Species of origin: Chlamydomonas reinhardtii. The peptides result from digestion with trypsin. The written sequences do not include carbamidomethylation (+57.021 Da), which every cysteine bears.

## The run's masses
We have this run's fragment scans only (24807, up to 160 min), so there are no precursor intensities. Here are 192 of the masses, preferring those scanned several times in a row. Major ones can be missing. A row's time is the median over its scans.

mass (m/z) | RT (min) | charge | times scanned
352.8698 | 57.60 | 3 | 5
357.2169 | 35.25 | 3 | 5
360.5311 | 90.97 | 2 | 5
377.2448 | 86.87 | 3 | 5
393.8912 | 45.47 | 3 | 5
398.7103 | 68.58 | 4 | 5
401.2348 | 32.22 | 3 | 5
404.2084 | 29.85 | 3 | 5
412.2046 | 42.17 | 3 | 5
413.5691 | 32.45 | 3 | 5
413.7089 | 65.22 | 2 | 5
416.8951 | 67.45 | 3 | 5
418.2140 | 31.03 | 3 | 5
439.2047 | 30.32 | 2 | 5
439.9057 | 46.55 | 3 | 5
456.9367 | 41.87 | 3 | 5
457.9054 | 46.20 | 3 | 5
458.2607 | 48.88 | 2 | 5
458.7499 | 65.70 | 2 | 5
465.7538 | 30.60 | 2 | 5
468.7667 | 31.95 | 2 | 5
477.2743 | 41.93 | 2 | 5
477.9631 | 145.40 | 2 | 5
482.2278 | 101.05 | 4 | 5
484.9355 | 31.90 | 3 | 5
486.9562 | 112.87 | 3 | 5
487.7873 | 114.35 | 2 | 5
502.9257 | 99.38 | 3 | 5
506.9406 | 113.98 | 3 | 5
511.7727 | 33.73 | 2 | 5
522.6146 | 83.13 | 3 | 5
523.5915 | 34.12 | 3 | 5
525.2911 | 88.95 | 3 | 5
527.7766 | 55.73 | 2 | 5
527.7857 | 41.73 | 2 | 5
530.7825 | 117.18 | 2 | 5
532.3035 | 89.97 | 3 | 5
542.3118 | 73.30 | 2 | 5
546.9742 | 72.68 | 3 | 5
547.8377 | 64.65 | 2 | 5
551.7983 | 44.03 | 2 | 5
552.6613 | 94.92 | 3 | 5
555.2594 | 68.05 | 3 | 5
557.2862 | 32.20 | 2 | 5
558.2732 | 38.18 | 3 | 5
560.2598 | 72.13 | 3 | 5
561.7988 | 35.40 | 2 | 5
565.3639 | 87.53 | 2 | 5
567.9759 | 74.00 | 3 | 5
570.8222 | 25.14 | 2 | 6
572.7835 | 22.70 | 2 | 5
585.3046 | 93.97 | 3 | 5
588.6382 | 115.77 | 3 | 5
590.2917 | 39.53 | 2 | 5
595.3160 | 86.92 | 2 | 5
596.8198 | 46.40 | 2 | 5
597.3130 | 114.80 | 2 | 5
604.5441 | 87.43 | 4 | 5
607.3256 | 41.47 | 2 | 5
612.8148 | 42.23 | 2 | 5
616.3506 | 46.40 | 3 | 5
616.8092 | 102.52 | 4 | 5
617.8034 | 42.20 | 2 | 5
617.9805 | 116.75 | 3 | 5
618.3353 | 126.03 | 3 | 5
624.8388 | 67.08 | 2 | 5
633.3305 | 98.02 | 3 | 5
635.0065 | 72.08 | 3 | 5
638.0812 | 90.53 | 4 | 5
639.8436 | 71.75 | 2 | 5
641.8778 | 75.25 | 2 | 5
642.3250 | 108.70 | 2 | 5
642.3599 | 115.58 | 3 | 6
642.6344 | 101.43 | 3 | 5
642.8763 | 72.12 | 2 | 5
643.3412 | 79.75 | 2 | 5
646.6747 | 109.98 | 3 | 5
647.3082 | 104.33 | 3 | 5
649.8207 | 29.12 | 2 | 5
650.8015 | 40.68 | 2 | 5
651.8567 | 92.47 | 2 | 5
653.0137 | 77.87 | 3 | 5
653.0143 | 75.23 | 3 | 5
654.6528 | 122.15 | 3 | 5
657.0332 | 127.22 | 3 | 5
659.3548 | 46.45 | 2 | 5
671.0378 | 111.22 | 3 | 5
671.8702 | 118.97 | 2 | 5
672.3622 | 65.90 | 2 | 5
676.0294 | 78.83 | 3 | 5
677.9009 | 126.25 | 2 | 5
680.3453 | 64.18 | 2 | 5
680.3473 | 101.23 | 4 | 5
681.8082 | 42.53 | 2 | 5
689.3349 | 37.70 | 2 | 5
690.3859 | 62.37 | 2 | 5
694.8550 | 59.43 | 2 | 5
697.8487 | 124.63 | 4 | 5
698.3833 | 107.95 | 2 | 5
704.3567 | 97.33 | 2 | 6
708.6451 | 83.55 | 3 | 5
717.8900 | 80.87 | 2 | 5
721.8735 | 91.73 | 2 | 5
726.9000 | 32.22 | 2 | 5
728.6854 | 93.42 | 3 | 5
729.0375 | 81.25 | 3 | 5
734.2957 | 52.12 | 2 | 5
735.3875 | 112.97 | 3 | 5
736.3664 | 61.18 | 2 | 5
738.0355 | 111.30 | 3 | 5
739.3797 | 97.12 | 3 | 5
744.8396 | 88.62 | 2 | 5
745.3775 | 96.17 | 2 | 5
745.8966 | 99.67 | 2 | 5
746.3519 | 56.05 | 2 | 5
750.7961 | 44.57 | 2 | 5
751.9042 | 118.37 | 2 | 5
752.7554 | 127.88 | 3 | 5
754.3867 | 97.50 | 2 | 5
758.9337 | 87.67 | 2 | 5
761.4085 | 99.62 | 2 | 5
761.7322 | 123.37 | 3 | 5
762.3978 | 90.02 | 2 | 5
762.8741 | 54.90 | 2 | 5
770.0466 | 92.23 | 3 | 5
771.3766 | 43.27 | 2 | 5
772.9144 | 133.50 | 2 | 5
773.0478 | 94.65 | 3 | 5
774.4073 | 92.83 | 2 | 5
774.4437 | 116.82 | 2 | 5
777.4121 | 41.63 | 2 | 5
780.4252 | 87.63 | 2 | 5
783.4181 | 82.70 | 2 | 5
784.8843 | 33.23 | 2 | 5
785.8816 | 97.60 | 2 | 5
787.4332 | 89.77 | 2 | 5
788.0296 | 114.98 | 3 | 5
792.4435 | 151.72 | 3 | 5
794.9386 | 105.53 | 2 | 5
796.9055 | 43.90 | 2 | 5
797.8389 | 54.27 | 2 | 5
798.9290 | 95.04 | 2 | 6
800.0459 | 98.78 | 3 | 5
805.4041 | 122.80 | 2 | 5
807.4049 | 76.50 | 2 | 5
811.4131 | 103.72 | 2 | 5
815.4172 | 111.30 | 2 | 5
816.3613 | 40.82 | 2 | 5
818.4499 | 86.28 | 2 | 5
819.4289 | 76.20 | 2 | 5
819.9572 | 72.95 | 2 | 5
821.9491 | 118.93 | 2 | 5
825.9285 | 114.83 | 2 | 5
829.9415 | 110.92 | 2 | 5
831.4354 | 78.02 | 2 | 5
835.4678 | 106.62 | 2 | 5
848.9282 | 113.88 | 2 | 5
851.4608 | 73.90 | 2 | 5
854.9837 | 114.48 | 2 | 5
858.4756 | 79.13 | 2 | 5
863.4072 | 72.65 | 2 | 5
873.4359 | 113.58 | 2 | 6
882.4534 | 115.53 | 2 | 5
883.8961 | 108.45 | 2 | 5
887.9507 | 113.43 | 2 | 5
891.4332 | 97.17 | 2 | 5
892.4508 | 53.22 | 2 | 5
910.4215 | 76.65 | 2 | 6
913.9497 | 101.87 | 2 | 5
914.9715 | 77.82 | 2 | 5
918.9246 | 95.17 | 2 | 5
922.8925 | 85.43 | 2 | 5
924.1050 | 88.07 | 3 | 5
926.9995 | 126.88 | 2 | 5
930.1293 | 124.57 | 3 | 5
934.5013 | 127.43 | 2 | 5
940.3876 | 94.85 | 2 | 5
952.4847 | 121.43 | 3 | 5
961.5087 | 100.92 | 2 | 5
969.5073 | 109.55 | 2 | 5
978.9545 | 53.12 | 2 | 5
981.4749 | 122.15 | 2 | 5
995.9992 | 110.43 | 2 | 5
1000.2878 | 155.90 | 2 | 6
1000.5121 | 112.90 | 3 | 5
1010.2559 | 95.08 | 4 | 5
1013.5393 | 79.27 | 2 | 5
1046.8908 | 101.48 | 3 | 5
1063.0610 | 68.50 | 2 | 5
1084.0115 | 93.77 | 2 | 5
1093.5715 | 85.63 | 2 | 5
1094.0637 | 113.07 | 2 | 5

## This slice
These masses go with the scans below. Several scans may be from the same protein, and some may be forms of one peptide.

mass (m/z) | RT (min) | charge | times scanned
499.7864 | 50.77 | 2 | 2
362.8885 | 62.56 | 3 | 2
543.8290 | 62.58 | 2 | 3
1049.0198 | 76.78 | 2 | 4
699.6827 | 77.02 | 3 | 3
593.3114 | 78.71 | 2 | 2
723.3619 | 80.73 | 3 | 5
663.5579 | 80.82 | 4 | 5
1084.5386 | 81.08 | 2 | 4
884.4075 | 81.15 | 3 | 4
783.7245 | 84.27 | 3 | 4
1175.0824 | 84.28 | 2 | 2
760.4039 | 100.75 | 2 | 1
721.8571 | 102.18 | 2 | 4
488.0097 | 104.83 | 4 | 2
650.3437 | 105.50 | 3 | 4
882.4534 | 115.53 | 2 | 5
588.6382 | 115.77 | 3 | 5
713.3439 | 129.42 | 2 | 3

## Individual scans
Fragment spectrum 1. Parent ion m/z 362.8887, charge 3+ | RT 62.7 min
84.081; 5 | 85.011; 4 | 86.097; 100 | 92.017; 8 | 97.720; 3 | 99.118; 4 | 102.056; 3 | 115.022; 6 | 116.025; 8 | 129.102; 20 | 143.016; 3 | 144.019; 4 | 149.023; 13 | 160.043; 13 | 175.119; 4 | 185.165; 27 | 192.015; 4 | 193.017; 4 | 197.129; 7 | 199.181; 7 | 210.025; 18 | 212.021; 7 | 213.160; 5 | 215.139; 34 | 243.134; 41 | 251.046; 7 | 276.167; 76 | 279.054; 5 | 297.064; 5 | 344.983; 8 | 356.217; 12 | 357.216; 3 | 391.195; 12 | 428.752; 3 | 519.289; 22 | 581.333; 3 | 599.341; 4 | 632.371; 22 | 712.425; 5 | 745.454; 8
Match: VLEIIKDTR (prob. 99%)
Source protein: KOW domain-containing protein (CHLRE_07g330450v5, A0A2K3DJU3)
Identified fragments: 84.08 is imm K-NH3; 86.10 is imm L/I; 102.06 is imm E; 175.12 is y1; 185.17 is a2; 213.16 is b2; 215.14 is int LE-CO; 243.13 is int LE; 276.17 is y2; 356.22 is int LEI; 357.22 is prec-NH3+++; 391.20 is y3; 428.75 is y7-H2O++; 519.29 is y4; 632.37 is y5; 745.45 is y6

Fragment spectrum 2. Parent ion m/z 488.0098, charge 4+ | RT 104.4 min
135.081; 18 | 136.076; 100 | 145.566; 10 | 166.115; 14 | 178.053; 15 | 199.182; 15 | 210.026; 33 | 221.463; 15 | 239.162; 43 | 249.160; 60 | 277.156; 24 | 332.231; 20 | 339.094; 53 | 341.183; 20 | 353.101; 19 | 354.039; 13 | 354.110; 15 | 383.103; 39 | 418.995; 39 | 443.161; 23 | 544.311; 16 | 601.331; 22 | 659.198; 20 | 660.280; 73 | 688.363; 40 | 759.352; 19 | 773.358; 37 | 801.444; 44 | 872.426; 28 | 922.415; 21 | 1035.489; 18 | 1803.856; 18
Match: ICRDDLVYILSGPDKGK (prob. 99%)
Source protein: KOW domain-containing protein (CHLRE_07g330450v5, A0A2K3DJU3)
Identified fragments: 136.08 is imm Y; 249.16 is int YI-CO; 277.16 is int YI; 332.23 is y3; 341.18 is int PDK; 544.31 is y5; 601.33 is y6; 660.28 is b5; 688.36 is y7; 773.36 is b6; 801.44 is y8; 872.43 is b7; 1035.49 is b8

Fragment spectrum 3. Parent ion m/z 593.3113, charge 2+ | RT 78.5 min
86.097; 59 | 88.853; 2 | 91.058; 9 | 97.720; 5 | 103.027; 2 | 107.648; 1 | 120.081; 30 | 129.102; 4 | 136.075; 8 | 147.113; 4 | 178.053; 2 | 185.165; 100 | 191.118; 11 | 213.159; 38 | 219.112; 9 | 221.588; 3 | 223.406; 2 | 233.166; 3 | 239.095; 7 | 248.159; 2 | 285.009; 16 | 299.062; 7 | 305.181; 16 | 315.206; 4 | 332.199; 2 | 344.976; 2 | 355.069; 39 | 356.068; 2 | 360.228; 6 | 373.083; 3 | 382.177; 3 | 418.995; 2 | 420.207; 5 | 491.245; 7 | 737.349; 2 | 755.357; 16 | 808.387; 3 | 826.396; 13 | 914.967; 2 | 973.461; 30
Match: VIFAYTADGTK (prob. 99%)
Source protein: KOW domain-containing protein (CHLRE_07g330450v5, A0A2K3DJU3)
Identified fragments: 86.10 is imm L/I; 120.08 is imm F; 129.10 is y1-H2O; 136.08 is imm Y; 147.11 is y1; 185.17 is a2; 191.12 is int FA-CO; 213.16 is b2; 219.11 is int FA; 248.16 is y2; 305.18 is y3; 332.20 is int IFA; 360.23 is b3; 382.18 is int FAY; 420.21 is y4; 491.25 is y5; 737.35 is y7-H2O; 755.36 is y7; 808.39 is y8-H2O; 826.40 is y8; 973.46 is y9

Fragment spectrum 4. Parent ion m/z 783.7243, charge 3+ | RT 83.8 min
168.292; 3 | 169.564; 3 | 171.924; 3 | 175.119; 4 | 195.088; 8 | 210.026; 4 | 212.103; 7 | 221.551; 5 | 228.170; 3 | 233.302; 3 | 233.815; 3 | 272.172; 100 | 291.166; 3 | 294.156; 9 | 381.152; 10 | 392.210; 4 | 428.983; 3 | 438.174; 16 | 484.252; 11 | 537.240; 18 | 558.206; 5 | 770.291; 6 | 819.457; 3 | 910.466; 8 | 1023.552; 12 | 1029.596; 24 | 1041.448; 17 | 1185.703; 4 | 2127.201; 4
Match: KVPNPSTADIIATPSEEDPDPR (prob. 90%)
Source protein: KOW domain-containing protein (CHLRE_07g330450v5, A0A2K3DJU3)
Identified fragments: 175.12 is y1; 212.10 is int PN; 228.17 is b2; 272.17 is y2; 484.25 is y4; 558.21 is int PSEED; 910.47 is b9; 1023.55 is b10; 1041.45 is y9
Probable second peptide in the scan: DQHGVPLINTVTGSK, 2+, precursor 783.42. Ions: 291.17 is y3; 381.15 is b3; 438.17 is b4; 537.24 is b5; 819.46 is y8; 1029.60 is y10

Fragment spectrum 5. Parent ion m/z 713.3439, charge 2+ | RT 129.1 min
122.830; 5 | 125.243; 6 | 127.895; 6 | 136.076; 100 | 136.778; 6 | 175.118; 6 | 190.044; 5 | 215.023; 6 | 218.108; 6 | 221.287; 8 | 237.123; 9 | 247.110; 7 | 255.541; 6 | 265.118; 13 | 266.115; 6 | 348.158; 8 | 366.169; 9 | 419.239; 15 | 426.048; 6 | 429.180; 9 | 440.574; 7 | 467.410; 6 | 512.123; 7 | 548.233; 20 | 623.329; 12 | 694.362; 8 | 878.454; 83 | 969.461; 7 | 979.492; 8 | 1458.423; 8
Match: [-17.0265]-QATYTPSAGFPFR (prob. 99%)
Source protein: KOW domain-containing protein (CHLRE_07g330450v5, A0A2K3DJU3)
Identified fragments: 136.08 is imm Y; 175.12 is y1; 237.12 is int TY-CO; 265.12 is int TY; 266.12 is b3-H2O; 419.24 is y3; 429.18 is b4-H2O; 548.23 is b5; 623.33 is y5; 694.36 is y6; 878.45 is y8; 979.49 is y9

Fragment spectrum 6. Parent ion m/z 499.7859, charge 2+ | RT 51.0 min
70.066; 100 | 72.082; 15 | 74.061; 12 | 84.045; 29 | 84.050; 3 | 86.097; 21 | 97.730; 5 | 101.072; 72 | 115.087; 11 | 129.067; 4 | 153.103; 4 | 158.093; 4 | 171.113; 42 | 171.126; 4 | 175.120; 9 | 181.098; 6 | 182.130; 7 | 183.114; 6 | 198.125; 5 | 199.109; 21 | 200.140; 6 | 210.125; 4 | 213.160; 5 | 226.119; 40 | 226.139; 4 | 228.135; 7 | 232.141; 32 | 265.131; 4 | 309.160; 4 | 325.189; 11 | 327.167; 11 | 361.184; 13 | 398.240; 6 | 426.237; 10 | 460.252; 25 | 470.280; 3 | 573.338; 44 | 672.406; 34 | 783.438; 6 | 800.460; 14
Match: TPQVIVEGR (prob. 99%)
Source protein: KOW domain-containing protein (CHLRE_07g330450v5, A0A2K3DJU3)
Identified fragments: 70.07 is imm P; 72.08 is imm V; 74.06 is a1; 84.05 is imm E-H2O; 86.10 is imm L/I; 101.07 is imm Q; 158.09 is y1-NH3; 171.11 is a2; 175.12 is y1; 181.10 is b2-H2O; 198.13 is int PQ-CO; 199.11 is b2; 200.14 is int QV-CO; 213.16 is int VI; 226.12 is int PQ; 228.14 is int QV; 232.14 is y2; 309.16 is b3-H2O; 325.19 is int PQV; 327.17 is b3; 361.18 is y3; 398.24 is a4; 426.24 is b4; 460.25 is y4; 573.34 is y5; 672.41 is y6; 783.44 is y7-NH3; 800.46 is y7

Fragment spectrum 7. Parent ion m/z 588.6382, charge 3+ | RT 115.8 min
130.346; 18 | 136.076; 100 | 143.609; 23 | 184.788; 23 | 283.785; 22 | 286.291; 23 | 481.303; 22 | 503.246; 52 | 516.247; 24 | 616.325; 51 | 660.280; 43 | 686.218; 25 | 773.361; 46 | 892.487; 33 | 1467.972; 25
Relative to scan 2, the neutral mass is about 185.12 Da lighter. Recurring here: that scan's b5 and b6. Shifted by that mass: that scan's y7 to 503.25 (y5 here), y8 to 616.33 (y6 here).
Match: ICRDDLVYILSGPDK (prob. 90%)
Source protein: KOW domain-containing protein (CHLRE_07g330450v5, A0A2K3DJU3)
Identified fragments: 136.08 is imm Y; 503.25 is y5; 616.33 is y6; 660.28 is b5; 773.36 is b6; 892.49 is y8

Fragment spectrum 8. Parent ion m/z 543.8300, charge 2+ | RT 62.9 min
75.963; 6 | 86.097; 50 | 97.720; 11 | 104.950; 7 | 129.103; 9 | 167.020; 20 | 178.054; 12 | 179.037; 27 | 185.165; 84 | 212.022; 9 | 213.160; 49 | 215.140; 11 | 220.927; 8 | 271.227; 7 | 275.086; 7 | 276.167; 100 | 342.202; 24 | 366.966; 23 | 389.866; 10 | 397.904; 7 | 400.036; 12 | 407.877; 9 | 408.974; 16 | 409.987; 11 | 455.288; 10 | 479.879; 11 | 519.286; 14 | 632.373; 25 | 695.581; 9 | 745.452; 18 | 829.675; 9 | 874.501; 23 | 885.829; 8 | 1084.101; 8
Same neutral mass as scan 1, at another charge and at about the same time. The peaks in common include that scan's b2, y2, y4, y5 and y6.
Match: VLEIIKDTR (prob. 99%)
Source protein: KOW domain-containing protein (CHLRE_07g330450v5, A0A2K3DJU3)
Identified fragments: 86.10 is imm L/I; 185.17 is a2; 213.16 is b2; 276.17 is y2; 342.20 is b3; 455.29 is b4; 519.29 is y4; 632.37 is y5; 745.45 is y6; 874.50 is y7

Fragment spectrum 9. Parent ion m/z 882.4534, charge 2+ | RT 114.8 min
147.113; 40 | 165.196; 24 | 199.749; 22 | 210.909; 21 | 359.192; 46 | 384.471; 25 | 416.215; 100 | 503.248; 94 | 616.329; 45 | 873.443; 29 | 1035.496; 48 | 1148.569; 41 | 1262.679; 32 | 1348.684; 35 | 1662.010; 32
Against scan 2, the neutral mass is about 185.12 Da lighter. Shared peaks include scan 2's b8. Moved by the same mass: that scan's y3 to 147.11 (y1 here), y5 to 359.19 (y3 here), y6 to 416.22 (y4 here), y7 to 503.25 (y5 here), y8 to 616.33 (y6 here).
Match: ICRDDLVYILSGPDK (prob. 90%)
Source protein: KOW domain-containing protein (CHLRE_07g330450v5, A0A2K3DJU3)
Identified fragments: 147.11 is y1; 359.19 is y3; 416.22 is y4; 503.25 is y5; 616.33 is y6; 873.44 is prec-H2O++; 1035.50 is b8; 1148.57 is b9; 1348.68 is b11

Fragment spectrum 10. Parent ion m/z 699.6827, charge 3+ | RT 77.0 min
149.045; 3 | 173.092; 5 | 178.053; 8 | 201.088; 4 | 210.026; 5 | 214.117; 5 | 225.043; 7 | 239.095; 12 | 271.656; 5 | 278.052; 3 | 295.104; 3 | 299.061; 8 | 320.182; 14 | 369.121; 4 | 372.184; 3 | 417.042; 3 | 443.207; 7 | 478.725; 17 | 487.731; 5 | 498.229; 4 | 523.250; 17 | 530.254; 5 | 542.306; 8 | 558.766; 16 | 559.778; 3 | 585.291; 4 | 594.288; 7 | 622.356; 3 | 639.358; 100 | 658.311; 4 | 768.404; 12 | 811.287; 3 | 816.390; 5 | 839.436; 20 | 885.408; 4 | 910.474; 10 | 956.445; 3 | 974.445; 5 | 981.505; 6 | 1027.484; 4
Match: ATGTGGAAASASAAAAAAEPPGGGVR (prob. 90%)
Source protein: KOW domain-containing protein (CHLRE_07g330450v5, A0A2K3DJU3)
Identified fragments: 173.09 is b2; 201.09 is int AE; 214.12 is int AAA; 271.66 is y6++; 320.18 is y7++; 498.23 is b7-H2O; 542.31 is y6; 639.36 is y7; 658.31 is b9; 768.40 is y8; 816.39 is b11; 839.44 is y9; 885.41 is b12-H2O; 910.47 is y10; 956.45 is b13-H2O; 974.45 is b13; 981.51 is y11; 1027.48 is b14-H2O

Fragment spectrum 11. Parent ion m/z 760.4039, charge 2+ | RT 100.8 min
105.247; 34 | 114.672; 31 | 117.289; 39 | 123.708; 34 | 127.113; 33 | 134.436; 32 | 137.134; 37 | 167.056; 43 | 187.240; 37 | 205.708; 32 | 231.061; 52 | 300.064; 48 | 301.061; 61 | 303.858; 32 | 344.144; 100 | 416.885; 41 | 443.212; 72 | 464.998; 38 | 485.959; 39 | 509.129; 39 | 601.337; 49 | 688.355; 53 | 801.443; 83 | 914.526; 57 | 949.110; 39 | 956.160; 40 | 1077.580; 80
Against scan 2, the neutral mass is about 429.22 Da lighter. Shared peaks include scan 2's y7 and y8. Shifted by that mass: that scan's b5 to 231.06 (b2 here), b6 to 344.14 (b3 here), b7 to 443.21 (b4 here).
Match: DDLVYILSGPDKGK (prob. 99%)
Source protein: KOW domain-containing protein (CHLRE_07g330450v5, A0A2K3DJU3)
Identified fragments: 231.06 is b2; 344.14 is b3; 443.21 is b4; 688.36 is y7; 801.44 is y8; 914.53 is y9; 1077.58 is y10

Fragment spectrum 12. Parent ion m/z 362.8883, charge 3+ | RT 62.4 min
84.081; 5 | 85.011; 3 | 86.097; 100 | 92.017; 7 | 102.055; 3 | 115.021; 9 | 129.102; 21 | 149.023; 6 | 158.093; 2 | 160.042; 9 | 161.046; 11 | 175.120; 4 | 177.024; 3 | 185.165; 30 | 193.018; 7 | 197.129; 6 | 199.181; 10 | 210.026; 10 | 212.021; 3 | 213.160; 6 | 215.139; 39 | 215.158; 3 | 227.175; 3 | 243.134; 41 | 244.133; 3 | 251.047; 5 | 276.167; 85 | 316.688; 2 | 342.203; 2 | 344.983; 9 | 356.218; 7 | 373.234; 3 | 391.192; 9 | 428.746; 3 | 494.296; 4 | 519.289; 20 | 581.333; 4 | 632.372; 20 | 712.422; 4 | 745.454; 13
The same precursor as scan 1 and at about the same time. Recurring here: scan 1's b2, y1, y2, y3, y4, y5 and y6.
Match: VLEIIKDTR (prob. 99%)
Source protein: KOW domain-containing protein (CHLRE_07g330450v5, A0A2K3DJU3)
Identified fragments: 84.08 is imm K-NH3; 86.10 is imm L/I; 102.06 is imm E; 158.09 is y1-NH3; 175.12 is y1; 185.17 is a2; 199.18 is int II-CO; 213.16 is b2; 215.14 is int LE-CO; 227.18 is int II; 243.13 is int LE; 276.17 is y2; 316.69 is y5++; 342.20 is b3; 356.22 is int LEI; 373.23 is y6++; 391.19 is y3; 428.75 is y7-H2O++; 494.30 is y8++; 519.29 is y4; 632.37 is y5; 745.45 is y6

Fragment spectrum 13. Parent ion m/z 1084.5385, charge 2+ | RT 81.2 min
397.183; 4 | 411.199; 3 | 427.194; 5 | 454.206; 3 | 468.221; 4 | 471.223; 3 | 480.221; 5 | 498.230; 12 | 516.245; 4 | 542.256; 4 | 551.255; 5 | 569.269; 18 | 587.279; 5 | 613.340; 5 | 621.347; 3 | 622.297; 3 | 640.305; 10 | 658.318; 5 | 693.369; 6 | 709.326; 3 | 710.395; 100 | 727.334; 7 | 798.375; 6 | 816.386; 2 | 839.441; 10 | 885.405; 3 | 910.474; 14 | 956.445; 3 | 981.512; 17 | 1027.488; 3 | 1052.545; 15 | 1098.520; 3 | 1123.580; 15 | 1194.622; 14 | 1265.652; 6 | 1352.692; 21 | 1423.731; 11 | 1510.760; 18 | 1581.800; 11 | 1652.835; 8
Relative to scan 10, the neutral mass is about 71.04 Da heavier. The peaks in common include scan 10's b9 and b11. Moved by the same mass: that scan's y6 to 613.34 (y7 here), y7 to 710.40 (y8 here), y8 to 839.44 (y9 here), y9 to 910.47 (y10 here), y10 to 981.51 (y11 here).
Match: ATGTGGAAASASAAAAAAEPPGGGVRA (prob. 99%)
Source protein: KOW domain-containing protein (CHLRE_07g330450v5, A0A2K3DJU3)
Identified fragments: 427.19 is b6-H2O; 498.23 is b7-H2O; 516.25 is b7; 569.27 is b8-H2O; 587.28 is b8; 613.34 is y7; 640.31 is b9-H2O; 658.32 is b9; 693.37 is y8-NH3; 710.40 is y8; 727.33 is b10-H2O; 798.38 is b11-H2O; 816.39 is b11; 839.44 is y9; 885.41 is b12-H2O; 910.47 is y10; 956.45 is b13-H2O; 981.51 is y11; 1027.49 is b14-H2O; 1052.55 is y12; 1098.52 is b15-H2O; 1123.58 is y13; 1194.62 is y14; 1265.65 is y15; 1352.69 is y16; 1423.73 is y17; 1510.76 is y18; 1581.80 is y19; 1652.84 is y20

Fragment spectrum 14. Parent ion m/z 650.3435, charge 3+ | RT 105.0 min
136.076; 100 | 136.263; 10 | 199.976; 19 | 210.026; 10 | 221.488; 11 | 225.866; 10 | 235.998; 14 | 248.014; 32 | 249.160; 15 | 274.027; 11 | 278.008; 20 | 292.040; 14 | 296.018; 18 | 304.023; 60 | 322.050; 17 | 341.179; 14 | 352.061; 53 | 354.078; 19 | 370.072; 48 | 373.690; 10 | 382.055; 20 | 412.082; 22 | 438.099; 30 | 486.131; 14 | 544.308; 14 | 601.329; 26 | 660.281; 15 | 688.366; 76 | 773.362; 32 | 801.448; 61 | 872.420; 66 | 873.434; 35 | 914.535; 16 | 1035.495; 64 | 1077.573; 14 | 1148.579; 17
Same neutral mass as scan 2, at another charge. Shared peaks include scan 2's b5, b6, b7, b8, y5, y6, y7 and y8.
Match: ICRDDLVYILSGPDKGK (prob. 99%)
Source protein: KOW domain-containing protein (CHLRE_07g330450v5, A0A2K3DJU3)
Identified fragments: 136.08 is imm Y; 544.31 is y5; 601.33 is y6; 660.28 is b5; 688.37 is y7; 773.36 is b6; 801.45 is y8; 872.42 is b7; 873.43 is b15++; 914.54 is y9; 1035.50 is b8; 1148.58 is b9

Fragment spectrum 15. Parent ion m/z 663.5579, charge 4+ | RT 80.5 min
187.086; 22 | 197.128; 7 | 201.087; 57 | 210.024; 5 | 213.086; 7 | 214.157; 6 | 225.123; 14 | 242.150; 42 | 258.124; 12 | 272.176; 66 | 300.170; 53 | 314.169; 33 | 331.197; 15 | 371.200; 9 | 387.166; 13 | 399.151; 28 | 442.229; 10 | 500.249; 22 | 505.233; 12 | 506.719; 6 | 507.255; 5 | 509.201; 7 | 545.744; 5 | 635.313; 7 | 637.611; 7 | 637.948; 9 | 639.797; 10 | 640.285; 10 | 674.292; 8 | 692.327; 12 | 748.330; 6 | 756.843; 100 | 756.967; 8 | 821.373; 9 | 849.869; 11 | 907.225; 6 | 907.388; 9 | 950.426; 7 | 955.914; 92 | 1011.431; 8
Match: IWAELQPDADPHGRDEEGGASTSGR (prob. 99%)
Source protein: KOW domain-containing protein (CHLRE_07g330450v5, A0A2K3DJU3)
Identified fragments: 201.09 is int AE; 213.09 is int PD; 214.16 is int LQ-CO; 242.15 is int LQ; 258.12 is int WA; 272.18 is a2; 300.17 is b2; 314.17 is int AEL; 387.17 is int WAE; 399.15 is int PDAD; 442.23 is int AELQ; 500.25 is b4; 507.26 is y5; 635.31 is y7; 637.61 is y19+++; 637.95 is y19+++ isotope; 692.33 is y8; 748.33 is y15-NH3++; 756.84 is y15++; 821.37 is y9; 849.87 is y17++; 907.39 is y18++; 955.91 is y19++; 1011.43 is y20-NH3++

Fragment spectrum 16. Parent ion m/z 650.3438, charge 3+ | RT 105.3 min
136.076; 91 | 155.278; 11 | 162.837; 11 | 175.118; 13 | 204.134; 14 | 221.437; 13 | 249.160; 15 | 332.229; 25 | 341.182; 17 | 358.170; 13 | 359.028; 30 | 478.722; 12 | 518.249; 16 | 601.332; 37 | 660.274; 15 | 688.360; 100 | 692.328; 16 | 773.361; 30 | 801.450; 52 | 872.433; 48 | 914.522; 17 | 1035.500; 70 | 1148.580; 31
The same neutral mass as scan 2, in a different charge state. Recurring here: that scan's b5, b6, b7, b8, y3, y6, y7 and y8.
Match: ICRDDLVYILSGPDKGK (prob. 99%)
Source protein: KOW domain-containing protein (CHLRE_07g330450v5, A0A2K3DJU3)
Identified fragments: 136.08 is imm Y; 204.13 is y2; 332.23 is y3; 341.18 is int PDK; 518.25 is b8++; 601.33 is y6; 660.27 is b5; 688.36 is y7; 773.36 is b6; 801.45 is y8; 872.43 is b7; 914.52 is y9; 1035.50 is b8; 1148.58 is b9

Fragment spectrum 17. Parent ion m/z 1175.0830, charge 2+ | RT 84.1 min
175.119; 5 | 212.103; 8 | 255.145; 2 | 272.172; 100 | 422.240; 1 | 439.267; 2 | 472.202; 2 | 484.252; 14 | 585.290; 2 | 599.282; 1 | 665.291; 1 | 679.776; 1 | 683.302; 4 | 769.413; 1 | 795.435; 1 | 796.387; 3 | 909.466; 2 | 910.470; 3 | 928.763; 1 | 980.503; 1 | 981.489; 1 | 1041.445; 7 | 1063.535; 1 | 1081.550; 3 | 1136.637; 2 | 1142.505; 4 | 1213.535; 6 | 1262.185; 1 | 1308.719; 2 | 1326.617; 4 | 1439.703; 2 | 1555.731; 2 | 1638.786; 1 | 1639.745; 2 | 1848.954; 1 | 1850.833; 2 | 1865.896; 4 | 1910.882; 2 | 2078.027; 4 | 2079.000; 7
The same neutral mass as scan 4, at another charge and at about the same time. Shared peaks include scan 4's b9, y1, y2, y4 and y9.
Match: KVPNPSTADIIATPSEEDPDPR (prob. 99%)
Source protein: KOW domain-containing protein (CHLRE_07g330450v5, A0A2K3DJU3)
Identified fragments: 175.12 is y1; 212.10 is int PN; 255.15 is y2-NH3; 272.17 is y2; 422.24 is b4-NH3; 439.27 is b4; 472.20 is int PSTAD; 484.25 is y4; 585.29 is int PSTADI; 599.28 is y5; 795.44 is b8; 910.47 is b9; 1041.45 is y9; 1136.64 is b11; 1142.51 is y10; 1213.54 is y11; 1308.72 is b13; 1326.62 is y12; 1439.70 is y13; 1865.90 is b18; 1910.88 is y18; 2078.03 is b20

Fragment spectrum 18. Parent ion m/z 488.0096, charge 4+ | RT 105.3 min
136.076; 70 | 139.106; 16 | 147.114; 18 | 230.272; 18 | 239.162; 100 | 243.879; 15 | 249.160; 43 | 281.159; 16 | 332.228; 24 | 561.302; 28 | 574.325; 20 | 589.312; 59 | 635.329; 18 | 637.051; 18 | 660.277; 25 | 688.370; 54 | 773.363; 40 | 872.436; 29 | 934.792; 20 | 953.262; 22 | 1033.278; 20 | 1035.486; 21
The same neutral mass as scan 16, at another charge and at about the same time. The peaks in common include scan 16's b5, b6, b7, b8, y3 and y7.
Match: ICRDDLVYILSGPDKGK (prob. 90%)
Source protein: KOW domain-containing protein (CHLRE_07g330450v5, A0A2K3DJU3)
Identified fragments: 136.08 is imm Y; 147.11 is y1; 332.23 is y3; 660.28 is b5; 688.37 is y7; 773.36 is b6; 872.44 is b7; 1035.49 is b8

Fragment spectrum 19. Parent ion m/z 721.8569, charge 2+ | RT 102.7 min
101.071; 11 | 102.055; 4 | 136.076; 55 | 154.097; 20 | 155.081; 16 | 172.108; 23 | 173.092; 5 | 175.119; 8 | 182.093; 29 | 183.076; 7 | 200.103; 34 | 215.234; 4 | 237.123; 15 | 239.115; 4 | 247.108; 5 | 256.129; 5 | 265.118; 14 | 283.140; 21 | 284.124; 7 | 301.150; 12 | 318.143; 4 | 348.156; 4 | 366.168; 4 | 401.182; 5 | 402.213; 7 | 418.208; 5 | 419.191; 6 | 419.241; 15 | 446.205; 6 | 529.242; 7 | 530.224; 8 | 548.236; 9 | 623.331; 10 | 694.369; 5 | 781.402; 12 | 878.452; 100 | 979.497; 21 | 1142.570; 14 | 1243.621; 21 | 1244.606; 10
Against scan 5, the neutral mass is about 17.03 Da heavier. Recurring here: that scan's y1, y3, y5, y6, y8 and y9.
Match: QATYTPSAGFPFR (prob. 99%)
Source protein: KOW domain-containing protein (CHLRE_07g330450v5, A0A2K3DJU3)
Identified fragments: 101.07 is a1; 136.08 is imm Y; 155.08 is int AT-H2O; 172.11 is a2; 173.09 is int AT; 175.12 is y1; 182.09 is b2-H2O; 183.08 is b2-NH3; 200.10 is b2; 237.12 is int TY-CO; 247.11 is int TY-H2O; 256.13 is int PSA; 265.12 is int TY; 283.14 is b3-H2O; 284.12 is b3-NH3; 301.15 is b3; 348.16 is int TYT-H2O; 366.17 is int TYT; 402.21 is y3-NH3; 419.24 is y3; 446.21 is b4-H2O; 548.24 is b5-NH3; 623.33 is y5; 694.37 is y6; 781.40 is y7; 878.45 is y8; 979.50 is y9; 1142.57 is y10; 1243.62 is y11

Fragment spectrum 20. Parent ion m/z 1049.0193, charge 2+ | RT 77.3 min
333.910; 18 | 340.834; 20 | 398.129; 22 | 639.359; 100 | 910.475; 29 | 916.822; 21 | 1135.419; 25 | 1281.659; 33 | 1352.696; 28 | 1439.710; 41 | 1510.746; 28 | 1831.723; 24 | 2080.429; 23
Against scan 13, the neutral mass is about 71.04 Da lighter. Moved by the same mass: that scan's y8 to 639.36 (y7 here), y11 to 910.48 (y10 here), y16 to 1281.66 (y15 here), y17 to 1352.70 (y16 here).
Match: ATGTGGAAASASAAAAAAEPPGGGVR (prob. 60%)
Source protein: KOW domain-containing protein (CHLRE_07g330450v5, A0A2K3DJU3), if the peptide is right
Identified fragments: 639.36 is y7; 910.48 is y10; 1281.66 is y15; 1352.70 is y16

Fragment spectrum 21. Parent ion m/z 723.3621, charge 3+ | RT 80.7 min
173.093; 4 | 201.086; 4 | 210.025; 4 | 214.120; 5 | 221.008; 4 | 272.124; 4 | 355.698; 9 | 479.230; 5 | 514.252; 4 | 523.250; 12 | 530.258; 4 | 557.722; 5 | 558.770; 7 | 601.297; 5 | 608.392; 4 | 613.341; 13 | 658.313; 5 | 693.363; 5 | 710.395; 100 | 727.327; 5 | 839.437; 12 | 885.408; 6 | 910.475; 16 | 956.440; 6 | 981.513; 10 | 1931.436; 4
The same neutral mass as scan 13, at another charge. Shared peaks include that scan's b9, y7, y8, y9, y10 and y11.
Match: ATGTGGAAASASAAAAAAEPPGGGVRA (prob. 90%)
Source protein: KOW domain-containing protein (CHLRE_07g330450v5, A0A2K3DJU3)
Identified fragments: 173.09 is b2; 201.09 is int AE; 214.12 is int AAA; 272.12 is int AAE; 355.70 is y8++; 613.34 is y7; 658.31 is b9; 693.36 is y8-NH3; 710.40 is y8; 839.44 is y9; 885.41 is b12-H2O; 910.48 is y10; 956.44 is b13-H2O; 981.51 is y11

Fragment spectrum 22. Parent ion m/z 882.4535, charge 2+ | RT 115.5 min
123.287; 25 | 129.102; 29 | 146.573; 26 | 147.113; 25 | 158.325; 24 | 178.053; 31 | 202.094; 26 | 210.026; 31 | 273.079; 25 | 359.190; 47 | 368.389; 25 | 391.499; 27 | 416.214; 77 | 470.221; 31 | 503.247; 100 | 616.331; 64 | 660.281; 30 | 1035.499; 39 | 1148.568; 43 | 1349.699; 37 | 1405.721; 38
The same precursor as scan 9. Recurring here: that scan's b8, b9, y1, y3, y4, y5 and y6.
Match: ICRDDLVYILSGPDK (prob. 99%)
Source protein: KOW domain-containing protein (CHLRE_07g330450v5, A0A2K3DJU3)
Identified fragments: 129.10 is y1-H2O; 147.11 is y1; 359.19 is y3; 416.21 is y4; 503.25 is y5; 616.33 is y6; 660.28 is b5; 1035.50 is b8; 1148.57 is b9; 1405.72 is b12

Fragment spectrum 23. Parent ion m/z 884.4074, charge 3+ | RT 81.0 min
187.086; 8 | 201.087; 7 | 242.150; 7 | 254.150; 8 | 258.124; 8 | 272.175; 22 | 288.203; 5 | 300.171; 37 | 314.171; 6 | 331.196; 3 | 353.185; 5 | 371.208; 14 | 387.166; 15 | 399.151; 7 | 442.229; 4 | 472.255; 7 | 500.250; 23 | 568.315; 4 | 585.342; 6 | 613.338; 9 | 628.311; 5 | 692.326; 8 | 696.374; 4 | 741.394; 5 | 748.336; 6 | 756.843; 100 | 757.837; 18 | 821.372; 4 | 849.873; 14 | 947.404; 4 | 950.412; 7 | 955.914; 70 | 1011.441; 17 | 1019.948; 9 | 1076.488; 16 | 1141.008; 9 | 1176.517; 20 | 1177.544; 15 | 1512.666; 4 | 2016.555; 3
The same neutral mass as scan 15, in a different charge state. Recurring here: that scan's b2, b4, y8, y9, y15++, y17++ and y19++.
Match: IWAELQPDADPHGRDEEGGASTSGR (prob. 90%)
Source protein: KOW domain-containing protein (CHLRE_07g330450v5, A0A2K3DJU3)
Identified fragments: 201.09 is int AE; 242.15 is int LQ; 258.12 is int WA; 272.18 is a2; 300.17 is b2; 314.17 is int AEL; 371.21 is b3; 387.17 is int WAE; 399.15 is int PDAD; 442.23 is int AELQ; 472.26 is a4; 500.25 is b4; 585.34 is a5; 613.34 is b5; 692.33 is y8; 741.39 is b6; 748.34 is y15-NH3++; 756.84 is y15++; 821.37 is y9; 849.87 is y17++; 947.40 is y19-NH3++; 950.41 is y10; 955.91 is y19++; 1011.44 is y20-NH3++; 1019.95 is y20++; 1076.49 is y21++; 1141.01 is y22++; 1176.52 is y23++; 1512.67 is y15

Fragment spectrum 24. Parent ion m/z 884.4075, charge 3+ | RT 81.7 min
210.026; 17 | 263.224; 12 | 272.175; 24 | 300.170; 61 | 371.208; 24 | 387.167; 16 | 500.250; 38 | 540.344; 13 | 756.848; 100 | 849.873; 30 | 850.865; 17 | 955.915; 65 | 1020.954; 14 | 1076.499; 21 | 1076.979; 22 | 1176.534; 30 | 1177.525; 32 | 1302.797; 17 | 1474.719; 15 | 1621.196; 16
The same precursor as scan 23. Recurring here: scan 23's b2, b3, b4, y15++, y17++, y19++, y21++ and y23++.
Match: IWAELQPDADPHGRDEEGGASTSGR (prob. 90%)
Source protein: KOW domain-containing protein (CHLRE_07g330450v5, A0A2K3DJU3)
Identified fragments: 272.18 is a2; 300.17 is b2; 371.21 is b3; 387.17 is int WAE; 500.25 is b4; 756.85 is y15++; 849.87 is y17++; 955.92 is y19++; 1076.50 is y21++; 1176.53 is y23++

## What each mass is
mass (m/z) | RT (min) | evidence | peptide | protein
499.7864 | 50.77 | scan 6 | TPQVIVEGR | KOW domain-containing protein (A0A2K3DJU3)
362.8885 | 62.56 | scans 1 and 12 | VLEIIKDTR | KOW domain-containing protein (A0A2K3DJU3)
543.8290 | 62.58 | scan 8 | VLEIIKDTR | KOW domain-containing protein (A0A2K3DJU3)
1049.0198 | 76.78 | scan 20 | ATGTGGAAASASAAAAAAEPPGGGVR (uncertain) | KOW domain-containing protein (A0A2K3DJU3), if the peptide is right
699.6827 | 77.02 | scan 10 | ATGTGGAAASASAAAAAAEPPGGGVR | KOW domain-containing protein (A0A2K3DJU3)
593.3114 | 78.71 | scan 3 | VIFAYTADGTK | KOW domain-containing protein (A0A2K3DJU3)
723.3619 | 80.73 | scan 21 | ATGTGGAAASASAAAAAAEPPGGGVRA | KOW domain-containing protein (A0A2K3DJU3)
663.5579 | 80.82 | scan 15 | IWAELQPDADPHGRDEEGGASTSGR | KOW domain-containing protein (A0A2K3DJU3)
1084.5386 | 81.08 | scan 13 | ATGTGGAAASASAAAAAAEPPGGGVRA | KOW domain-containing protein (A0A2K3DJU3)
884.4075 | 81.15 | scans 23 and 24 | IWAELQPDADPHGRDEEGGASTSGR | KOW domain-containing protein (A0A2K3DJU3)
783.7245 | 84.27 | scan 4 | KVPNPSTADIIATPSEEDPDPR | KOW domain-containing protein (A0A2K3DJU3)
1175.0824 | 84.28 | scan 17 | KVPNPSTADIIATPSEEDPDPR | KOW domain-containing protein (A0A2K3DJU3)
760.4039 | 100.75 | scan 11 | DDLVYILSGPDKGK | KOW domain-containing protein (A0A2K3DJU3)
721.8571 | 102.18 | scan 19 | QATYTPSAGFPFR | KOW domain-containing protein (A0A2K3DJU3)
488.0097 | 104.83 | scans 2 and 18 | ICRDDLVYILSGPDKGK | KOW domain-containing protein (A0A2K3DJU3)
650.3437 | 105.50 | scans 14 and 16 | ICRDDLVYILSGPDKGK | KOW domain-containing protein (A0A2K3DJU3)
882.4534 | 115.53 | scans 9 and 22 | ICRDDLVYILSGPDK | KOW domain-containing protein (A0A2K3DJU3)
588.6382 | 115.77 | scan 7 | ICRDDLVYILSGPDK | KOW domain-containing protein (A0A2K3DJU3)
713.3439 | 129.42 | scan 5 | [-17.0265]-QATYTPSAGFPFR | KOW domain-containing protein (A0A2K3DJU3)

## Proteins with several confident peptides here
- Scans 1, 2, 3, 4, 5, 6, 7, 8, 9, 10, 11, 12, 13, 14, 15, 16, 17, 18, 19, 21, 22, 23 and 24: 11 peptides of KOW domain-containing protein (CHLRE_07g330450v5, A0A2K3DJU3). These scans cover residues 20-36, 40-57, 100-110, 115-136, 152-164, 171-195 and 223-249 of its 309 residues. Scan 20 may belong here too.